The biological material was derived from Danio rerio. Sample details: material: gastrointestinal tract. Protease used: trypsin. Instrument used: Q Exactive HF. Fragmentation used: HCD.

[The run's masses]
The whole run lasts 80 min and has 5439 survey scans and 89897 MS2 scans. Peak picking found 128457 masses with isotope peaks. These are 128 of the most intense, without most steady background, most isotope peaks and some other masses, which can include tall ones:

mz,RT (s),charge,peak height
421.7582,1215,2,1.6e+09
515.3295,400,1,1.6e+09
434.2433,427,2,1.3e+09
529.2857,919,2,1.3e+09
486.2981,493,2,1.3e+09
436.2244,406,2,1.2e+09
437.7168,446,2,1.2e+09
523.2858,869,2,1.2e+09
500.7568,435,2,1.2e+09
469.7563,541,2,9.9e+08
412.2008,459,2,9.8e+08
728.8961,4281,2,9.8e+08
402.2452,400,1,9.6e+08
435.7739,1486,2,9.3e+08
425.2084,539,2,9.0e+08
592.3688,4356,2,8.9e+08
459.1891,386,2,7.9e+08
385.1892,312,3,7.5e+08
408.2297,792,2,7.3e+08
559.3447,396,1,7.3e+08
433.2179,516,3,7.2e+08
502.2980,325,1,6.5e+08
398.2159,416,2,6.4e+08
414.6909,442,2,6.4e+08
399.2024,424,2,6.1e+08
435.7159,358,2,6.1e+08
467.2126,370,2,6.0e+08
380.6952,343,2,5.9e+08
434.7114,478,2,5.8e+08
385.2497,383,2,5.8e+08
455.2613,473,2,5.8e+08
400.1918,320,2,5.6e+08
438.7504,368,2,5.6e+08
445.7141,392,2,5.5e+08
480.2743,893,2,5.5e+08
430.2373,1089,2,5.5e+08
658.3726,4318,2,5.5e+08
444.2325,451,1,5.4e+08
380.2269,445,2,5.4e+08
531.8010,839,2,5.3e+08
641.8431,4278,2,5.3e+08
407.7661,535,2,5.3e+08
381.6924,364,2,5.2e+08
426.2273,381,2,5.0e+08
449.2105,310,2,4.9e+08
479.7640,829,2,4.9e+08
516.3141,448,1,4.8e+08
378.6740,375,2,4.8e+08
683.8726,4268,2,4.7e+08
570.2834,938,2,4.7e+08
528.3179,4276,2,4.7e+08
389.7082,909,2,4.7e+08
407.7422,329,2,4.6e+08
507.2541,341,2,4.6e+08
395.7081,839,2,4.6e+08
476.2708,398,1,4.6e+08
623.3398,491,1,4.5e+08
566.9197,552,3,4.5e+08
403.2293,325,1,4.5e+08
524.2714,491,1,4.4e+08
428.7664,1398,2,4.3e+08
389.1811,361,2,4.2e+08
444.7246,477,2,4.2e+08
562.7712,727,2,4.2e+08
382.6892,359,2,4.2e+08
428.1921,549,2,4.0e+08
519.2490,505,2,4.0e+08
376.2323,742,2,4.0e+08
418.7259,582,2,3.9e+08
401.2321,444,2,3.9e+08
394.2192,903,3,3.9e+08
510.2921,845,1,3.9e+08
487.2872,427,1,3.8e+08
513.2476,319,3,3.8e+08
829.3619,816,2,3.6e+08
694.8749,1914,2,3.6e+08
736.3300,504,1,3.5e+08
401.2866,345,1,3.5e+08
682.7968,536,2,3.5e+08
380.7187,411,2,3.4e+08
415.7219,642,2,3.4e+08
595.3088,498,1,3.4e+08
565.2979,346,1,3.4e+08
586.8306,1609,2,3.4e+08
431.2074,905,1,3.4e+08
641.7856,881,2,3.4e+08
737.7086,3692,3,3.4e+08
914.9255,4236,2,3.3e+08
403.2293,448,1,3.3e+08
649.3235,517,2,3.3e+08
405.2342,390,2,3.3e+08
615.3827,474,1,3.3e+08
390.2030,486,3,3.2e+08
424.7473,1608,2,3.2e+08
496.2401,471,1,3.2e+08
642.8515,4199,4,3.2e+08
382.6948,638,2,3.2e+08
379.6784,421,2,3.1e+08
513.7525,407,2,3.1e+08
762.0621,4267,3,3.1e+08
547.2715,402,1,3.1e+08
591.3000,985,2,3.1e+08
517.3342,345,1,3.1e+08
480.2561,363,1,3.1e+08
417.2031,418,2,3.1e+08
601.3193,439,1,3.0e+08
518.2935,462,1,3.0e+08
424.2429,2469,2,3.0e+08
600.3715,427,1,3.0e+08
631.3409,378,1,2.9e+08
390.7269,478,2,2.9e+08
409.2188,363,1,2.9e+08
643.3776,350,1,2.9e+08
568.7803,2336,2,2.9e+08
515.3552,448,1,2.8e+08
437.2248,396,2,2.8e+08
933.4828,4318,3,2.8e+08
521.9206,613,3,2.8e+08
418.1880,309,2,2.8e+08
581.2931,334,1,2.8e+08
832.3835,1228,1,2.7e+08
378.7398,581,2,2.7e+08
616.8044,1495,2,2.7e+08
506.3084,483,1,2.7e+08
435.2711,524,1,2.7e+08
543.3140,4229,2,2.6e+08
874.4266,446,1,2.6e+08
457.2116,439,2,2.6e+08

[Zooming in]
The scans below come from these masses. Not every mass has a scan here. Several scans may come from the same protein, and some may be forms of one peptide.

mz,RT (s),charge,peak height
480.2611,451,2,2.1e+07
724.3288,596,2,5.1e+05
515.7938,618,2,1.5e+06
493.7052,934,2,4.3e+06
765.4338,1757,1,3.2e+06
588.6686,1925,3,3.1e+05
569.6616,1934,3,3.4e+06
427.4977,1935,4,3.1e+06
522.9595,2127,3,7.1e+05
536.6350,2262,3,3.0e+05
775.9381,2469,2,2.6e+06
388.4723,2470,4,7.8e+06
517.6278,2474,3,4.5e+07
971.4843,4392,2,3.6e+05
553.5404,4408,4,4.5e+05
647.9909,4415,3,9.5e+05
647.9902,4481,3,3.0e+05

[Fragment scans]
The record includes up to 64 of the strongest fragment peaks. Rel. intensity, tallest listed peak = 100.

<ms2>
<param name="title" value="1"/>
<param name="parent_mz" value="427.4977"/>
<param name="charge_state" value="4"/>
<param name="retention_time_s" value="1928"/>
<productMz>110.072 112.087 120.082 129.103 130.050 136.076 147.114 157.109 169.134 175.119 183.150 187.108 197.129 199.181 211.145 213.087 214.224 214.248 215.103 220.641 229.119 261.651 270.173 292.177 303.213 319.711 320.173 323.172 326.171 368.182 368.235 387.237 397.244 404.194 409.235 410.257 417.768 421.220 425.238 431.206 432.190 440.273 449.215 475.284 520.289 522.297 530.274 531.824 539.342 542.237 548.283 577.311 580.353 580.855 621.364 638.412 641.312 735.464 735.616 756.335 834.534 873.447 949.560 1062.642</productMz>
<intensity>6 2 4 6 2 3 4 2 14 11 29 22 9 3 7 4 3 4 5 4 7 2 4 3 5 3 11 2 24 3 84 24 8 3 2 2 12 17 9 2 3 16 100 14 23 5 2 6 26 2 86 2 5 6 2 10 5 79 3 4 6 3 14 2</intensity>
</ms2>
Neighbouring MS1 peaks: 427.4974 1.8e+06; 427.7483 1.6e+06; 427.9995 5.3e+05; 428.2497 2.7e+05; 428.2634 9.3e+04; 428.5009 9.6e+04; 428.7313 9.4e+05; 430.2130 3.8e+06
Identified fragments: [(175.119, "y(1) +R"), (303.213, "y(2) +K"), (440.273, "y(3) +H"), (220.641, "y(3)++"), (539.342, "y(4) +V"), (270.173, "y(4)++"), (638.412, "y(5) +V"), (319.711, "y(5)++"), (735.464, "y(6) +P"), (368.235, "y(6)++"), (834.534, "y(7) +V"), (417.768, "y(7)++"), (949.560, "y(8) +D"), (475.284, "y(8)++"), (1062.642, "y(9) +I"), (531.824, "y(9)++"), (580.353, "y(10)++ +P"), (387.237, "y(10)+++"), (320.173, "b(2) +RY"), (449.215, "b(3) +E"), (548.283, "b(4) +V"), (323.172, "b(5)++ +P"), (873.447, "b(7) +ID"), (157.109, "y(1)-H2O"), (431.206, "b(3)-H2O"), (432.190, "b(3)-NH3"), (530.274, "b(4)-H2O"), (292.177, "a(2)"), (421.220, "a(3)"), (520.289, "a(4)"), (169.134, "internal VP-CO"), (183.150, "internal PI-CO"), (187.108, "internal DV-CO"), (197.129, "internal VP"), (211.145, "internal PI"), (215.103, "internal DV"), (229.119, "internal EV"), (326.171, "internal EVP"), (425.238, "internal VPID"), (621.364, "internal PIDVPV"), (110.072, "Imm-H"), (112.087, "Imm-R-NH3"), (136.076, "Imm-Y"), (580.855, "y(10)++ M+1")]
First choice: RYEVPIDVPVVHKR
Conf.: high
Source protein: Lysosomal alpha-glucosidase isoform X1 (gaa2, A0A8M3AXU8)

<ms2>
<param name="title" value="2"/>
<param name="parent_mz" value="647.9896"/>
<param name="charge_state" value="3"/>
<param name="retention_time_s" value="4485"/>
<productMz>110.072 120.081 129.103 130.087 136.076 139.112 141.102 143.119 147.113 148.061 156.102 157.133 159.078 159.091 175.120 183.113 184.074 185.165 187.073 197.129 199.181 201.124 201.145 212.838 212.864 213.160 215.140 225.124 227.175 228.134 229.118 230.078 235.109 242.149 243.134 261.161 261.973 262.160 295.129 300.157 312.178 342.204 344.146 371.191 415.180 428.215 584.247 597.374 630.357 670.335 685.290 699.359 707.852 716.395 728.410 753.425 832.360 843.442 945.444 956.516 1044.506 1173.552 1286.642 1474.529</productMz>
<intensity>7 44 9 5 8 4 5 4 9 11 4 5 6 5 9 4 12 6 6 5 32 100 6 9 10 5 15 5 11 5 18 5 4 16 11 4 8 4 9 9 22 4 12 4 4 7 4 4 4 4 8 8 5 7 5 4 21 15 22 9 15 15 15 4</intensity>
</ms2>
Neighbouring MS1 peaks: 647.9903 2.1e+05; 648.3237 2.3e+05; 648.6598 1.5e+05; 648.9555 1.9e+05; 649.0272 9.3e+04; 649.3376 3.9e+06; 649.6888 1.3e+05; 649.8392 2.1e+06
Identified fragments: [(175.120, "y(1) +R"), (312.178, "y(2) +H"), (685.290, "y(5) +EED"), (832.360, "y(6) +F"), (945.444, "y(7) +L"), (1044.506, "y(8) +V"), (1173.552, "y(9) +E"), (1286.642, "y(10) +L"), (707.852, "y(11)++ +Q"), (229.118, "b(2) +DI"), (344.146, "b(3) +D"), (415.180, "b(4) +A"), (201.124, "a(2)"), (159.078, "internal DA-CO"), (185.165, "internal VL-CO"), (187.073, "internal DA"), (213.160, "internal VL"), (215.140, "internal LE-CO"), (225.124, "internal LE-H2O"), (242.149, "internal LQ"), (243.134, "internal LE"), (261.161, "internal LF"), (300.157, "internal IDA"), (342.204, "internal LEV"), (371.191, "internal QLE"), (428.215, "internal DALQ"), (110.072, "Imm-H"), (120.081, "Imm-F")]
First choice: DIDALQLEVLFEEDHR
Conf.: high
Source protein: Lysosomal alpha-glucosidase isoform X1 (gaa2, A0A8M3AXU8)

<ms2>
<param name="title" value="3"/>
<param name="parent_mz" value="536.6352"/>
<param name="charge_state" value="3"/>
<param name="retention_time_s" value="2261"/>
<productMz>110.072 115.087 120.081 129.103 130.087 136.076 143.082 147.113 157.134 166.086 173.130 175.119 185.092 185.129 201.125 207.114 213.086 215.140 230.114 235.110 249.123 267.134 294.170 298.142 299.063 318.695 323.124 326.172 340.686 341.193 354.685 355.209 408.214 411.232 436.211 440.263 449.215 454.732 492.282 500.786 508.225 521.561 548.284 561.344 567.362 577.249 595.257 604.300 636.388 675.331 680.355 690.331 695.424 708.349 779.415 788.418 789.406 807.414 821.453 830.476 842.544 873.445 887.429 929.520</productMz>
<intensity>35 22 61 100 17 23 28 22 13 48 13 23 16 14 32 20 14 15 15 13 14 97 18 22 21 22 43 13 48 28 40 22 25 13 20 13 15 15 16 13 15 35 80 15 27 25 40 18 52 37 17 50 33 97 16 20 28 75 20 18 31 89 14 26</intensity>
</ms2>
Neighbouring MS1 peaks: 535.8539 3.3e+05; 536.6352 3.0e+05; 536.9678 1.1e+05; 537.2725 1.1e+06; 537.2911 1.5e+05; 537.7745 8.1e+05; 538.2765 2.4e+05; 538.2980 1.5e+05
Relative to scan 1, the neutral mass is about 99.08 Da lighter. Recurring here: scan 1's b(3), b(4) and b(7). Moved by the same mass, divided by the ion's charge: that scan's y(3) to 341.193 (y(2) here), y(4) to 440.263 (y(3) here), y(6) to 636.388 (y(5) here), y(6)++ to 318.695 (y(5)++ here).
Identified fragments: [(147.113, "y(1) +K"), (341.193, "y(2) +H[Carbamidomethyl]"), (440.263, "y(3) +V"), (636.388, "y(5) +PV"), (318.695, "y(5)++"), (449.215, "b(3) +RYE"), (548.284, "b(4) +V"), (873.445, "b(7) +PID"), (129.103, "y(1)-H2O"), (130.087, "y(1)-NH3"), (326.172, "internal EVP"), (110.072, "Imm-H"), (136.076, "Imm-Y")]
First choice: RYEVPIDVPVVH[Carbamidomethyl]K
Conf.: fairly high
Source protein: Lysosomal alpha-glucosidase isoform X1 (gaa2, A0A8M3AXU8)

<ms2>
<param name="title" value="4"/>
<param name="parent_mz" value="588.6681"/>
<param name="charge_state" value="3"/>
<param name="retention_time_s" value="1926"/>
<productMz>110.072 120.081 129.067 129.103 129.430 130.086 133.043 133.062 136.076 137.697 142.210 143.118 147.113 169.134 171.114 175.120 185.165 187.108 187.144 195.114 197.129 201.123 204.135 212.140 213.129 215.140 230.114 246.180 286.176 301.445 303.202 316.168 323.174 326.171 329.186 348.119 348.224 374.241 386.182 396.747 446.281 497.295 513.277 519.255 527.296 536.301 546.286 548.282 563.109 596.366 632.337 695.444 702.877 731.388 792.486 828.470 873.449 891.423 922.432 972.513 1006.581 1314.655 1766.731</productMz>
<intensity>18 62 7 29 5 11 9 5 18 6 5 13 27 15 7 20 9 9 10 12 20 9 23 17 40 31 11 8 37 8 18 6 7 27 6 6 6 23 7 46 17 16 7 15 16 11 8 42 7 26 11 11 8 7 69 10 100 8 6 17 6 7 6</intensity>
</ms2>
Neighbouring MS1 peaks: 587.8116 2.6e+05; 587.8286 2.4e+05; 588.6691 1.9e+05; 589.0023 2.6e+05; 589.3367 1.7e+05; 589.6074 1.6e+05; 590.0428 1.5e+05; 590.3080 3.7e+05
Against scan 1, the neutral mass is about 57.02 Da heavier. The peaks in common include scan 1's b(4), b(5)++, b(7) and y(1). Moved by the same mass, divided by the ion's charge: scan 1's y(3) to 497.295, y(4) to 596.366, y(5) to 695.444, y(5)++ to 348.224, y(6) to 792.486.
Identified fragments: [(175.120, "y(1) +R"), (497.295, "y(3) +H[Carbamidomethyl]K"), (596.366, "y(4) +V"), (695.444, "y(5) +V"), (348.224, "y(5)++"), (792.486, "y(6) +P"), (396.747, "y(6)++"), (446.281, "y(7)++ +V"), (1006.581, "y(8) +D"), (548.282, "b(4)"), (323.174, "b(5)++ +P"), (873.449, "b(7) +ID"), (972.513, "b(8) +V"), (731.388, "b(12)++"), (326.171, "internal EVP"), (110.072, "Imm-H"), (136.076, "Imm-Y")]
First choice: RYEVPIDVPVVH[Carbamidomethyl]KR
Conf.: low
Also possible: RYEVPIDVPVVHK[Carbamidomethyl]R (very low)
Source protein: Lysosomal alpha-glucosidase isoform X1 (gaa2, A0A8M3AXU8), if the peptide is right

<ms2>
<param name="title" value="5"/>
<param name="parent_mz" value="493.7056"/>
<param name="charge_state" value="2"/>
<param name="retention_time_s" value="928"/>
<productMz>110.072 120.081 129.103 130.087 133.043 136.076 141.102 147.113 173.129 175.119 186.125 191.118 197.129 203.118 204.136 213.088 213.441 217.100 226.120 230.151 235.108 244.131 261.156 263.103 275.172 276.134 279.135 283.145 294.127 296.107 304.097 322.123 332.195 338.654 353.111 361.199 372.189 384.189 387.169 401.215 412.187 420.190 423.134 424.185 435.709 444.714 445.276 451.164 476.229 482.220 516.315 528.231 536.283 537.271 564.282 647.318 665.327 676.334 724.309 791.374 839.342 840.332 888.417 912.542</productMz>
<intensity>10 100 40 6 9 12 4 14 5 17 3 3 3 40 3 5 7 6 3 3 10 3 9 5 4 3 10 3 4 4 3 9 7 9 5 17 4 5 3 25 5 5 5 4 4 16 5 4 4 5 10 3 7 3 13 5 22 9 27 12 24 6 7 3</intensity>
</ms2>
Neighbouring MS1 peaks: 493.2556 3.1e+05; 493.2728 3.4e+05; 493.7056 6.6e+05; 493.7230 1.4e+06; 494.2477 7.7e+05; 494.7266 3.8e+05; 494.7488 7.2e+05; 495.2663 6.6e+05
Identified fragments: [(175.119, "y(1) +R"), (401.215, "y(3) +PE"), (564.282, "y(4) +Y"), (724.309, "y(5) +C[Carbamidomethyl]"), (839.342, "y(6) +D"), (263.103, "b(2) +FD"), (423.134, "b(3) +C[Carbamidomethyl]"), (384.189, "y(3)-NH3"), (235.108, "a(2)"), (120.081, "Imm-F"), (133.043, "Imm-C(cam)"), (136.076, "Imm-Y")]
First choice: FDC[Carbamidomethyl]YPER
Conf.: high
Source protein: Lysosomal alpha-glucosidase isoform X1 (gaa2, A0A8M3AXU8)

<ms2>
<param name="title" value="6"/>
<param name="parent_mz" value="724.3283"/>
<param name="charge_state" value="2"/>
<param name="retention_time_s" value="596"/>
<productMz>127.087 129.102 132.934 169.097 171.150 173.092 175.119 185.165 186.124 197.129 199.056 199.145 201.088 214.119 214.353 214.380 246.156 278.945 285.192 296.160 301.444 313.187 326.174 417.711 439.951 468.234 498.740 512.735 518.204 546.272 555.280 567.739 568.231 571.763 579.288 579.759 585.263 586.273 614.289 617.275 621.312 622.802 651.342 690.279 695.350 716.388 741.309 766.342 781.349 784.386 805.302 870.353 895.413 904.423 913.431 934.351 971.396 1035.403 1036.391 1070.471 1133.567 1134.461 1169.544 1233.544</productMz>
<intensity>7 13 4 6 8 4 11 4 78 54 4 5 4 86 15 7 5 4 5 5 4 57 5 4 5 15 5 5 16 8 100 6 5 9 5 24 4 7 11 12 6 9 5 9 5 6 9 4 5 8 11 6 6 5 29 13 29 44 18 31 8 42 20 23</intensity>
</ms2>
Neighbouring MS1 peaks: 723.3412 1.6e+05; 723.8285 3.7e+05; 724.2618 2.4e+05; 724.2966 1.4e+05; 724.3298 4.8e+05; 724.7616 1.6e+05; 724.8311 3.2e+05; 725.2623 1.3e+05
Identified fragments: [(175.119, "y(1) +R"), (246.156, "y(2) +A"), (690.279, "y(5) +M[Oxidation]C[Carbamidomethyl]H"), (805.302, "y(6) +D"), (934.351, "y(7) +E"), (1035.403, "y(8) +T"), (518.204, "y(8)++"), (1134.461, "y(9) +V"), (567.739, "y(9)++"), (1233.544, "y(10) +V"), (617.275, "y(10)++"), (214.119, "b(2) +NV"), (313.187, "b(3) +V"), (904.423, "b(8)"), (741.309, "y(6)-CH4SO"), (870.353, "y(7)-CH4SO"), (971.396, "y(8)-CH4SO"), (1070.471, "y(9)-CH4SO"), (1169.544, "y(10)-CH4SO"), (296.160, "b(3)-NH3"), (186.124, "a(2)"), (285.192, "a(3)"), (171.150, "internal VV-CO"), (199.145, "internal VV")]
First choice: NVVVTEDM[Oxidation]C[Carbamidomethyl]HAR isolated at M+1
Conf.: high
Source protein: Lysosomal alpha-glucosidase isoform X1 (gaa2, A0A8M3AXU8)

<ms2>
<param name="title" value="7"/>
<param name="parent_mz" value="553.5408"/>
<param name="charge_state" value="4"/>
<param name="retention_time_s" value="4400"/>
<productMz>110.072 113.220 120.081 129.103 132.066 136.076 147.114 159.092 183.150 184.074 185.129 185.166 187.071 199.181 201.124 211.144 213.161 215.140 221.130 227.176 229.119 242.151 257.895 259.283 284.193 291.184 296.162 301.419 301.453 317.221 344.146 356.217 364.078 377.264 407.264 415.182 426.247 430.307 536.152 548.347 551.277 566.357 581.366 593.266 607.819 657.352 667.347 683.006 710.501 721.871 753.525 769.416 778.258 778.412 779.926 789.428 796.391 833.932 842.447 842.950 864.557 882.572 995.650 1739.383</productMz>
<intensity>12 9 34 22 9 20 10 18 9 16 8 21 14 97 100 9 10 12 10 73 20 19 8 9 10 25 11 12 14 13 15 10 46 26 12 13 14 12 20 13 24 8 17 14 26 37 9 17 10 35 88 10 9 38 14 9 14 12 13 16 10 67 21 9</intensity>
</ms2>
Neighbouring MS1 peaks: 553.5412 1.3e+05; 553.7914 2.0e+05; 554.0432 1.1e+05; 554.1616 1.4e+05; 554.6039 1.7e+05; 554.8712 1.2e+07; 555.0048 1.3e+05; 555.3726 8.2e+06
Compared with scan 2, this peptide measures about 269.19 Da heavier. Recurring here: that scan's b(2), b(3) and b(4). Shifted by that mass, divided by the ion's charge: scan 2's y(2) to 581.366 (y(4) here), y(11)++ to 842.447 (y(13)++ here).
Identified fragments: [(581.366, "y(4)"), (291.184, "y(4)++"), (551.277, "y(8)++"), (607.819, "y(9)++ +L"), (657.352, "y(10)++ +V"), (721.871, "y(11)++ +E"), (778.412, "y(12)++ +L"), (842.447, "y(13)++ +Q"), (229.119, "b(2) +DI"), (344.146, "b(3) +D"), (415.182, "b(4) +A"), (769.416, "b(7) +LQL"), (833.932, "y(13)-NH3++"), (201.124, "a(2)"), (110.072, "Imm-H"), (120.081, "Imm-F"), (842.950, "y(13)++ M+1")]
First choice: DIDALQLEVLFEEDHRLR
Conf.: high
Source protein: Lysosomal alpha-glucosidase isoform X1 (gaa2, A0A8M3AXU8)

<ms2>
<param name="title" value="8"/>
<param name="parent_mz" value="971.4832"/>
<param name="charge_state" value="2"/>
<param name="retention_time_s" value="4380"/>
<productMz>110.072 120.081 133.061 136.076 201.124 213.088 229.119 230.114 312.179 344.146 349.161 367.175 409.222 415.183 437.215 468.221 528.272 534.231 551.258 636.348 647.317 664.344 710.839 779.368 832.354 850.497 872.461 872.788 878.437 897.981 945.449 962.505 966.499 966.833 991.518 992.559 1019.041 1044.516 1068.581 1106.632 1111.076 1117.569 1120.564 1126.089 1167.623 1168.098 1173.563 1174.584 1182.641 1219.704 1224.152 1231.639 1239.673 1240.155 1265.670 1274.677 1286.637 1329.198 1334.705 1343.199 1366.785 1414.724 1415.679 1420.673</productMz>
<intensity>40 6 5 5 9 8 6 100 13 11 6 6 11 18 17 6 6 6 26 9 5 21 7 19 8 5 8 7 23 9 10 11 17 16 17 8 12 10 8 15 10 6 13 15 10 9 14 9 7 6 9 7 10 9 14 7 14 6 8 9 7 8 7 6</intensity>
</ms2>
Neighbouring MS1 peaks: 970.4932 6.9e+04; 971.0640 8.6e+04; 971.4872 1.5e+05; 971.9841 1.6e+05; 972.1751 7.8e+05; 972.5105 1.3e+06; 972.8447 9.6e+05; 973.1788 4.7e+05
Same neutral mass as scan 2, in a different charge state, but 2 min earlier. Recurring here: that scan's b(3), b(4), y(2), y(6), y(7), y(8), y(9) and y(10).
Identified fragments: [(312.179, "y(2) +HR"), (832.354, "y(6)"), (945.449, "y(7) +L"), (1044.516, "y(8) +V"), (1173.563, "y(9) +E"), (1286.637, "y(10) +L"), (1414.724, "y(11) +Q"), (229.119, "b(2) +DI"), (344.146, "b(3) +D"), (415.183, "b(4) +A"), (528.272, "b(5) +L"), (1239.673, "b(11)-H2O"), (201.124, "a(2)"), (110.072, "Imm-H"), (120.081, "Imm-F")]
First choice: DIDALQLEVLFEEDHR
Conf.: high
Source protein: Lysosomal alpha-glucosidase isoform X1 (gaa2, A0A8M3AXU8)

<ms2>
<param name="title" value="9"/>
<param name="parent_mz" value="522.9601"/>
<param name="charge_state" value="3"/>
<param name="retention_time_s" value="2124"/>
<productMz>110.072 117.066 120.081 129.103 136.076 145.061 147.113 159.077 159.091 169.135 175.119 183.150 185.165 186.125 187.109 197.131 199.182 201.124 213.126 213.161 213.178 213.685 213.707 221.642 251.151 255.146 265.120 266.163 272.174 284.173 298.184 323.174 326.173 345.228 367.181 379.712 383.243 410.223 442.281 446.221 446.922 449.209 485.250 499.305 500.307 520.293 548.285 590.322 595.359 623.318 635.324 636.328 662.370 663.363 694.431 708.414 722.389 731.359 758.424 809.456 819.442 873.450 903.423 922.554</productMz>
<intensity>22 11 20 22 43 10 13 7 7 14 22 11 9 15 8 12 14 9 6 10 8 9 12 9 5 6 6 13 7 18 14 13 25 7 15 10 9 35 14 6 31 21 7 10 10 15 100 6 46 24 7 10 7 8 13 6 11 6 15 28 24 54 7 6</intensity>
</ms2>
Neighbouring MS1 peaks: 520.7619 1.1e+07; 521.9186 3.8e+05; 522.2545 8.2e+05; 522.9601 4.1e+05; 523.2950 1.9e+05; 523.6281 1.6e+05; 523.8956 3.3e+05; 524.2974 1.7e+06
Against scan 3, this peptide measures about 41.03 Da lighter. The peaks in common include scan 3's b(3), b(4), b(7) and y(1). Shifted by that mass, divided by the ion's charge: that scan's y(5) to 595.359, y(5)++ to 298.184.
Identified fragments: [(147.113, "y(1) +K"), (284.173, "y(2) +H"), (383.243, "y(3) +V"), (595.359, "y(5) +P[Oxidation]V"), (298.184, "y(5)++"), (694.431, "y(6) +V"), (809.456, "y(7) +D"), (922.554, "y(8) +I"), (449.209, "b(3) +RYE"), (548.285, "b(4) +V"), (323.174, "b(5)++ +P"), (758.424, "b(6) +I"), (379.712, "b(6)++"), (873.450, "b(7) +D"), (129.103, "y(1)-H2O"), (266.163, "y(2)-H2O"), (520.293, "a(4)"), (169.135, "internal VP-CO"), (197.131, "internal VP"), (213.126, "internal VP[Oxidation]"), (326.173, "internal EVP"), (110.072, "Imm-H"), (136.076, "Imm-Y")]
First choice: RYEVPIDVP[Oxidation]VVHK
Conf.: medium
Source protein: Lysosomal alpha-glucosidase isoform X1 (gaa2, A0A8M3AXU8), if the peptide is right

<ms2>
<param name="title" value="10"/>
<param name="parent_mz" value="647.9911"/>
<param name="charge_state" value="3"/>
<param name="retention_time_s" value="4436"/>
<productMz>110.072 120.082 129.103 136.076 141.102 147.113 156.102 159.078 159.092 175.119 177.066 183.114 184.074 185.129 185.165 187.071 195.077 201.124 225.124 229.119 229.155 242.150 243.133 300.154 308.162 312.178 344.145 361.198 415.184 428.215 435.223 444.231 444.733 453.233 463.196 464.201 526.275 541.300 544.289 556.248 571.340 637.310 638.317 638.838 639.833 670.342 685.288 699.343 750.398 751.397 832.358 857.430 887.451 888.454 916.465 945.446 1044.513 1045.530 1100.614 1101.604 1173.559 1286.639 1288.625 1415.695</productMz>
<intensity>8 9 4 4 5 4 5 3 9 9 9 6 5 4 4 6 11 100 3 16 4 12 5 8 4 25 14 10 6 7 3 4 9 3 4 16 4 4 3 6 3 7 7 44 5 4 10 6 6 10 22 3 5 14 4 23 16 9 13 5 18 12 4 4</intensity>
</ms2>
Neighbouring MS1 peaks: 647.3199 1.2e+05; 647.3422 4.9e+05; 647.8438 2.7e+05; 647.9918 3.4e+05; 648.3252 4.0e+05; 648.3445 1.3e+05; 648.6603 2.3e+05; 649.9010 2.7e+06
The same neutral mass as scan 8, at another charge. Shared peaks include scan 8's b(3), b(4), y(2), y(6), y(7), y(8), y(9) and y(10).
Identified fragments: [(175.119, "y(1) +R"), (312.178, "y(2) +H"), (556.248, "y(4) +ED"), (685.288, "y(5) +E"), (832.358, "y(6) +F"), (945.446, "y(7) +L"), (1044.513, "y(8) +V"), (1173.559, "y(9) +E"), (1286.639, "y(10) +L"), (857.430, "y(14)++"), (229.119, "b(2) +DI"), (344.145, "b(3) +D"), (415.184, "b(4) +A"), (699.343, "y(11)-NH3++"), (638.317, "b(6)-H2O"), (751.397, "b(7)-H2O"), (201.124, "a(2)"), (159.078, "internal DA-CO"), (185.129, "internal AL"), (187.071, "internal DA"), (225.124, "internal LE-H2O"), (242.150, "internal LQ"), (243.133, "internal LE"), (300.154, "internal IDA"), (428.215, "internal DALQ"), (110.072, "Imm-H"), (120.082, "Imm-F")]
First choice: DIDALQLEVLFEEDHR
Conf.: high
Source protein: Lysosomal alpha-glucosidase isoform X1 (gaa2, A0A8M3AXU8)

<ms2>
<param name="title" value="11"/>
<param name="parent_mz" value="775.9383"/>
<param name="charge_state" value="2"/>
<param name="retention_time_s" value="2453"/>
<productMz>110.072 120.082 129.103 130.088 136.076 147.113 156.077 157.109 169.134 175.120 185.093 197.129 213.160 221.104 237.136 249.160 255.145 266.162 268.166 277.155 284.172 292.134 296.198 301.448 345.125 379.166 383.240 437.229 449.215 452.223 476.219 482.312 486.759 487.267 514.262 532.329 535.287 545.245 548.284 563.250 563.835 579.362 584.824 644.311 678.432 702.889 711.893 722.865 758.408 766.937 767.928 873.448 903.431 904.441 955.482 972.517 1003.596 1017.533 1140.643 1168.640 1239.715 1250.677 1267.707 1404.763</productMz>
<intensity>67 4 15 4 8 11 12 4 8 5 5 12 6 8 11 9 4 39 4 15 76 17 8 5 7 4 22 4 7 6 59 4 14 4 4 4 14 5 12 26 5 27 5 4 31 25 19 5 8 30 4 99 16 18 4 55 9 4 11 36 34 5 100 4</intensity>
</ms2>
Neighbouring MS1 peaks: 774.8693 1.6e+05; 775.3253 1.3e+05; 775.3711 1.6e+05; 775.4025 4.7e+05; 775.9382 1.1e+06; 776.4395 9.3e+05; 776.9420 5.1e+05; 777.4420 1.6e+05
Relative to scan 3, this peptide measures about 57.02 Da lighter. Shared peaks include scan 3's b(3), b(4), b(7) and y(1). Shifted by that mass: that scan's y(2) to 284.172, y(3) to 383.240, y(5) to 579.362.
Identified fragments: [(147.113, "y(1) +K"), (284.172, "y(2) +H"), (383.240, "y(3) +V"), (482.312, "y(4) +V"), (579.362, "y(5) +P"), (678.432, "y(6) +V"), (1003.596, "y(9) +PID"), (449.215, "b(3) +RYE"), (548.284, "b(4) +V"), (873.448, "b(7) +PID"), (437.229, "b(7)++"), (972.517, "b(8) +V"), (486.759, "b(8)++"), (535.287, "b(9)++ +P"), (1168.640, "b(10) +V"), (584.824, "b(10)++"), (1267.707, "b(11) +V"), (1404.763, "b(12) +H"), (702.889, "b(12)++"), (129.103, "y(1)-H2O"), (130.088, "y(1)-NH3"), (266.162, "y(2)-H2O"), (955.482, "b(8)-NH3"), (1250.677, "b(11)-NH3"), (1140.643, "a(10)"), (1239.715, "a(11)"), (766.937, "parent-H2O++"), (169.134, "internal VP-CO"), (197.129, "internal VP"), (237.136, "internal VH"), (296.198, "internal VPV"), (110.072, "Imm-H"), (136.076, "Imm-Y")]
First choice: RYEVPIDVPVVHK
Conf.: high
Source protein: Lysosomal alpha-glucosidase isoform X1 (gaa2, A0A8M3AXU8)

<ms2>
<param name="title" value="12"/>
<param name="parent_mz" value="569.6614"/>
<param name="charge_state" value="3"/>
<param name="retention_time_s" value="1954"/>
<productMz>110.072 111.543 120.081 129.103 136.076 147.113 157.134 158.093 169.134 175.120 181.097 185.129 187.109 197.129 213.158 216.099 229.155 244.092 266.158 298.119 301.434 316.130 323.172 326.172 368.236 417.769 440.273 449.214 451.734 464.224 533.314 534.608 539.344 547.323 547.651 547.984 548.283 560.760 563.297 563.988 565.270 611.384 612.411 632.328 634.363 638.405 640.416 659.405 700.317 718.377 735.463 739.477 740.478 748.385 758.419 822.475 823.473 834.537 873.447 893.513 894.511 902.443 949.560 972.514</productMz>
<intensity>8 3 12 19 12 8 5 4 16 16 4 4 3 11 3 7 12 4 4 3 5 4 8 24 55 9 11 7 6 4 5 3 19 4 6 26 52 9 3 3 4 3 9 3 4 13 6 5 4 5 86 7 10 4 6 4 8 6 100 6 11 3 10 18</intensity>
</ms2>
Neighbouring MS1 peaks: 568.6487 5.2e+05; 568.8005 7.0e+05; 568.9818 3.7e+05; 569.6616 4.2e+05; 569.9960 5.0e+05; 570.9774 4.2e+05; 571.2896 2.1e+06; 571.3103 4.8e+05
The same neutral mass as scan 1, in a different charge state and at about the same time. Shared peaks include scan 1's y(3), y(4), y(5), y(6), y(6)++, y(7), y(7)++ and y(8).
Identified fragments: [(175.120, "y(1) +R"), (440.273, "y(3) +HK"), (539.344, "y(4) +V"), (638.405, "y(5) +V"), (735.463, "y(6) +P"), (368.236, "y(6)++"), (834.537, "y(7) +V"), (417.769, "y(7)++"), (949.560, "y(8) +D"), (449.214, "b(3) +RYE"), (548.283, "b(4) +V"), (323.172, "b(5)++ +P"), (758.419, "b(6) +I"), (873.447, "b(7) +D"), (972.514, "b(8) +V"), (634.363, "b(11)++ +PVV"), (158.093, "y(1)-NH3"), (563.988, "parent-NH3+++"), (169.134, "internal VP-CO"), (197.129, "internal VP"), (326.172, "internal EVP"), (110.072, "Imm-H"), (136.076, "Imm-Y")]
First choice: RYEVPIDVPVVHKR
Conf.: high
Source protein: Lysosomal alpha-glucosidase isoform X1 (gaa2, A0A8M3AXU8)

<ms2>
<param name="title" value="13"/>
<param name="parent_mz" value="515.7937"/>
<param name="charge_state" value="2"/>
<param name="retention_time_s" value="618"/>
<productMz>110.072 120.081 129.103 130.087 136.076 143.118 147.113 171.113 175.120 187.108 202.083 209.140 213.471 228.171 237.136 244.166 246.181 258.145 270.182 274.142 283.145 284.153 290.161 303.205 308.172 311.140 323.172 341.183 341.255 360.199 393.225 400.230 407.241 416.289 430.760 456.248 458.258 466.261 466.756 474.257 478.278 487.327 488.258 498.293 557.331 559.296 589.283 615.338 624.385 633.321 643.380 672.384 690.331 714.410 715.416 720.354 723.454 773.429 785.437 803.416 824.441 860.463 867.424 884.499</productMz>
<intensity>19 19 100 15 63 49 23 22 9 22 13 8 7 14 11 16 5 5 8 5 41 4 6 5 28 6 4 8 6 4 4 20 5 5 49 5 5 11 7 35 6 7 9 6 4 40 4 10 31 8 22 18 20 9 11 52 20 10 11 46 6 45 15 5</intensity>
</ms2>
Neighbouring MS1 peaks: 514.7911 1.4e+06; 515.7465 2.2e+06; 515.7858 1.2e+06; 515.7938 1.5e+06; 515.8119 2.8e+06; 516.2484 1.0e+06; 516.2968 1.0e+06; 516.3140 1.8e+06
Identified fragments: [(147.113, "y(1) +K"), (474.257, "y(4) +PTE"), (589.283, "y(5) +D"), (690.331, "y(6) +T"), (803.416, "y(7) +I"), (466.261, "y(8)++ +K"), (228.171, "b(2) +VK"), (341.255, "b(3) +I"), (557.331, "b(5) +TD"), (129.103, "y(1)-H2O"), (130.087, "y(1)-NH3"), (258.145, "y(2)-H2O"), (456.248, "y(4)-H2O")]
First choice: VKITDPTEK
Conf.: high
Source protein: Lysosomal alpha-glucosidase isoform X1 (gaa2, A0A8M3AXU8)
Probably mixed in: AVHVHALGVK/2 at m/z 515.81, with b(2) 171.113, y(2) 246.181, y(3) 303.205, b(3) 308.172, b(4) 407.241, y(4) 416.289, y(5) 487.327, b(6) 615.338, y(6) 624.385, y(7) 723.454

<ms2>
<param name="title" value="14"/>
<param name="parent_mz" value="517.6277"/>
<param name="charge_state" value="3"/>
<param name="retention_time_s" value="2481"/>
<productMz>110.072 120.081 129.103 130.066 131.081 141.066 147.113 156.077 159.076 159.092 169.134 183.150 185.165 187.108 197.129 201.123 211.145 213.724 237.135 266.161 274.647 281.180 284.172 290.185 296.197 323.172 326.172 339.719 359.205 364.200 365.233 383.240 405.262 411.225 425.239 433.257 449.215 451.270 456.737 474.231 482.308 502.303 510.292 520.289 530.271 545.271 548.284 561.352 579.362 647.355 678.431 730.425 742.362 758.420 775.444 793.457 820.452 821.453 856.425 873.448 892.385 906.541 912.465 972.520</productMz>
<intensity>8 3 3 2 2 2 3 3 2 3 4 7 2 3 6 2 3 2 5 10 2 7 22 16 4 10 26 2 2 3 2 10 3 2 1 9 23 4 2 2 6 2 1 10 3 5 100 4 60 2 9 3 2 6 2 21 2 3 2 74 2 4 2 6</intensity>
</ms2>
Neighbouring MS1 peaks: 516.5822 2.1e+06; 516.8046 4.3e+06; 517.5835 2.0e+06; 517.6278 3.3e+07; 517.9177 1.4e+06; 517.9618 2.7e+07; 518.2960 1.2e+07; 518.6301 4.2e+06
The same neutral mass as scan 11, at another charge and at about the same time. The peaks in common include scan 11's b(7), b(8), y(1), y(2), y(3), y(4), y(5) and y(6).
Identified fragments: [(147.113, "y(1) +K"), (284.172, "y(2) +H"), (383.240, "y(3) +V"), (482.308, "y(4) +V"), (579.362, "y(5) +P"), (290.185, "y(5)++"), (678.431, "y(6) +V"), (339.719, "y(6)++"), (793.457, "y(7) +D"), (906.541, "y(8) +I"), (502.303, "y(9)++ +P"), (449.215, "b(3) +RYE"), (548.284, "b(4) +V"), (274.647, "b(4)++"), (323.172, "b(5)++ +P"), (758.420, "b(6) +I"), (873.448, "b(7) +D"), (972.520, "b(8) +V"), (129.103, "y(1)-H2O"), (266.161, "y(2)-H2O"), (775.444, "y(7)-H2O"), (530.271, "b(4)-H2O"), (856.425, "b(7)-NH3"), (520.289, "a(4)"), (730.425, "a(6)"), (169.134, "internal VP-CO"), (183.150, "internal PI-CO"), (197.129, "internal VP"), (211.145, "internal PI"), (237.135, "internal VH"), (296.197, "internal VPV"), (326.172, "internal EVP"), (411.225, "internal DVPV"), (425.239, "internal VPID"), (433.257, "internal PVVH"), (110.072, "Imm-H")]
First choice: RYEVPIDVPVVHK
Conf.: high
Source protein: Lysosomal alpha-glucosidase isoform X1 (gaa2, A0A8M3AXU8)

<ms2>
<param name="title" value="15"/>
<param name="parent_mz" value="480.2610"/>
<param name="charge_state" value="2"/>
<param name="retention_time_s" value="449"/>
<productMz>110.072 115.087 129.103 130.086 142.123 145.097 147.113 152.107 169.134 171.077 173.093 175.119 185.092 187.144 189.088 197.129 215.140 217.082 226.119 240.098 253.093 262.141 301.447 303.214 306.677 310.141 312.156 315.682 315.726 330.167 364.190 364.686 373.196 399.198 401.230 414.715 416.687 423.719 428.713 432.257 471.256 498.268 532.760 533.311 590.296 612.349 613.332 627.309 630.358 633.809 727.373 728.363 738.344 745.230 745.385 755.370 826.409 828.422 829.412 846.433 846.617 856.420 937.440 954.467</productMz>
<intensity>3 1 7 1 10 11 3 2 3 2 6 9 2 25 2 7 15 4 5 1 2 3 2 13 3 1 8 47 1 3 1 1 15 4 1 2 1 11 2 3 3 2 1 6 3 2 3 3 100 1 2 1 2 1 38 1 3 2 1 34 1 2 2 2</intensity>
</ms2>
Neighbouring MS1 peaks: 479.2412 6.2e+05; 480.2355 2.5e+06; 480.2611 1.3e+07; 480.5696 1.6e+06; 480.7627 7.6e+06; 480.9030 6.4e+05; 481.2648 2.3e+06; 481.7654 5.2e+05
Identified fragments: [(175.119, "y(1) +R"), (303.214, "y(2) +K"), (432.257, "y(3) +E"), (630.358, "y(5) +PT"), (315.682, "y(5)++"), (745.385, "y(6) +D"), (373.196, "y(6)++"), (846.433, "y(7) +T"), (423.719, "y(7)++"), (215.140, "b(2) +IT"), (330.167, "b(3) +D"), (612.349, "y(5)-H2O"), (613.332, "y(5)-NH3"), (306.677, "y(5)-H2O++"), (727.373, "y(6)-H2O"), (728.363, "y(6)-NH3"), (364.190, "y(6)-H2O++"), (364.686, "y(6)-NH3++"), (828.422, "y(7)-H2O"), (829.412, "y(7)-NH3"), (414.715, "y(7)-H2O++"), (197.129, "b(2)-H2O"), (312.156, "b(3)-H2O"), (187.144, "a(2)"), (471.256, "parent-H2O++"), (189.088, "internal TD-CO"), (217.082, "internal TD")]
First choice: ITDPTEKR
Conf.: high
Source protein: Lysosomal alpha-glucosidase isoform X1 (gaa2, A0A8M3AXU8)

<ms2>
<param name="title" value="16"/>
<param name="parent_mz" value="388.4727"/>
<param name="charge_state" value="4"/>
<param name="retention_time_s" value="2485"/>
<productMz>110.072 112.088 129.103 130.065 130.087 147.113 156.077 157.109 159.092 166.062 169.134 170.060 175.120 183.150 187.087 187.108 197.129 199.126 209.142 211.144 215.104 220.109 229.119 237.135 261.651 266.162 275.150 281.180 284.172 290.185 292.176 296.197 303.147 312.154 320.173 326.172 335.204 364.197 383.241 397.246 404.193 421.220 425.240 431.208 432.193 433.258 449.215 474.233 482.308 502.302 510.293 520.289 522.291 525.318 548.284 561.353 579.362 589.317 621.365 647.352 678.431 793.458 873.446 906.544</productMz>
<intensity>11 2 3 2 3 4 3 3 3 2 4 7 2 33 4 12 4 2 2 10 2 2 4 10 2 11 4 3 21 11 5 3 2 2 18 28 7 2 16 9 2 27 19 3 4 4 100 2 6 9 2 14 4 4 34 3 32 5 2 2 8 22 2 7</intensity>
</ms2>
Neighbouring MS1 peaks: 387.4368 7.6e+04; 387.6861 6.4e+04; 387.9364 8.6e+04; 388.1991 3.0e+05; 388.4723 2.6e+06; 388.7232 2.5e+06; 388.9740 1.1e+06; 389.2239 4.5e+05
The same neutral mass as scan 11, at another charge. Shared peaks include scan 11's b(4), b(7), y(1), y(2), y(3), y(4), y(5) and y(6).
Identified fragments: [(147.113, "y(1) +K"), (284.172, "y(2) +H"), (383.241, "y(3) +V"), (482.308, "y(4) +V"), (579.362, "y(5) +P"), (290.185, "y(5)++"), (678.431, "y(6) +V"), (793.458, "y(7) +D"), (906.544, "y(8) +I"), (502.302, "y(9)++ +P"), (335.204, "y(9)+++"), (320.173, "b(2) +RY"), (449.215, "b(3) +E"), (548.284, "b(4) +V"), (873.446, "b(7) +PID"), (129.103, "y(1)-H2O"), (130.087, "y(1)-NH3"), (266.162, "y(2)-H2O"), (303.147, "b(2)-NH3"), (431.208, "b(3)-H2O"), (432.193, "b(3)-NH3"), (292.176, "a(2)"), (421.220, "a(3)"), (520.289, "a(4)"), (169.134, "internal VP-CO"), (183.150, "internal PI-CO"), (187.108, "internal DV-CO"), (197.129, "internal VP"), (209.142, "internal VH-CO"), (211.144, "internal PI"), (215.104, "internal DV"), (229.119, "internal EV"), (237.135, "internal VH"), (296.197, "internal VPV"), (312.154, "internal DVP"), (326.172, "internal EVP"), (425.240, "internal VPID"), (433.258, "internal PVVH"), (522.291, "internal PIDVP"), (621.365, "internal PIDVPV"), (110.072, "Imm-H"), (112.088, "Imm-R-NH3")]
First choice: RYEVPIDVPVVHK
Conf.: high
Source protein: Lysosomal alpha-glucosidase isoform X1 (gaa2, A0A8M3AXU8)

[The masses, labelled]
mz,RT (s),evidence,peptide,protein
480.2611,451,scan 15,ITDPTEKR,gaa2
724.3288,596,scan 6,NVVVTEDM[Oxidation]C[Carbamidomethyl]HAR isolated at M+1,gaa2
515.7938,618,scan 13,VKITDPTEK,gaa2
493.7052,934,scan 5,FDC[Carbamidomethyl]YPER,gaa2
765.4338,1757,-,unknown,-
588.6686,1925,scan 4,RYEVPIDVPVVH[Carbamidomethyl]KR (uncertain),"gaa2, if the peptide is right"
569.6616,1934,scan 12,RYEVPIDVPVVHKR,gaa2
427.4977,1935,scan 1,RYEVPIDVPVVHKR,gaa2
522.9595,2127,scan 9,RYEVPIDVP[Oxidation]VVHK (uncertain),"gaa2, if the peptide is right"
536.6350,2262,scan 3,RYEVPIDVPVVH[Carbamidomethyl]K,gaa2
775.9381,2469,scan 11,RYEVPIDVPVVHK,gaa2
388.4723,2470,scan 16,RYEVPIDVPVVHK,gaa2
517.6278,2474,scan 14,RYEVPIDVPVVHK,gaa2
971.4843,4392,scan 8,DIDALQLEVLFEEDHR,gaa2
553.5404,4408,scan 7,DIDALQLEVLFEEDHRLR,gaa2
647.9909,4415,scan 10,DIDALQLEVLFEEDHR,gaa2
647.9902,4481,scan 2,DIDALQLEVLFEEDHR,gaa2

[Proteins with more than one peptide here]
- Scans 1, 2, 3, 5, 6, 7, 8, 10, 11, 12, 13, 14, 15 and 16: 8 peptides of Lysosomal alpha-glucosidase isoform X1 (gaa2, A0A8M3AXU8). These scans cover residues 120-138 and 195-235 of its 966 residues. Scans 4 and 9 may belong here too.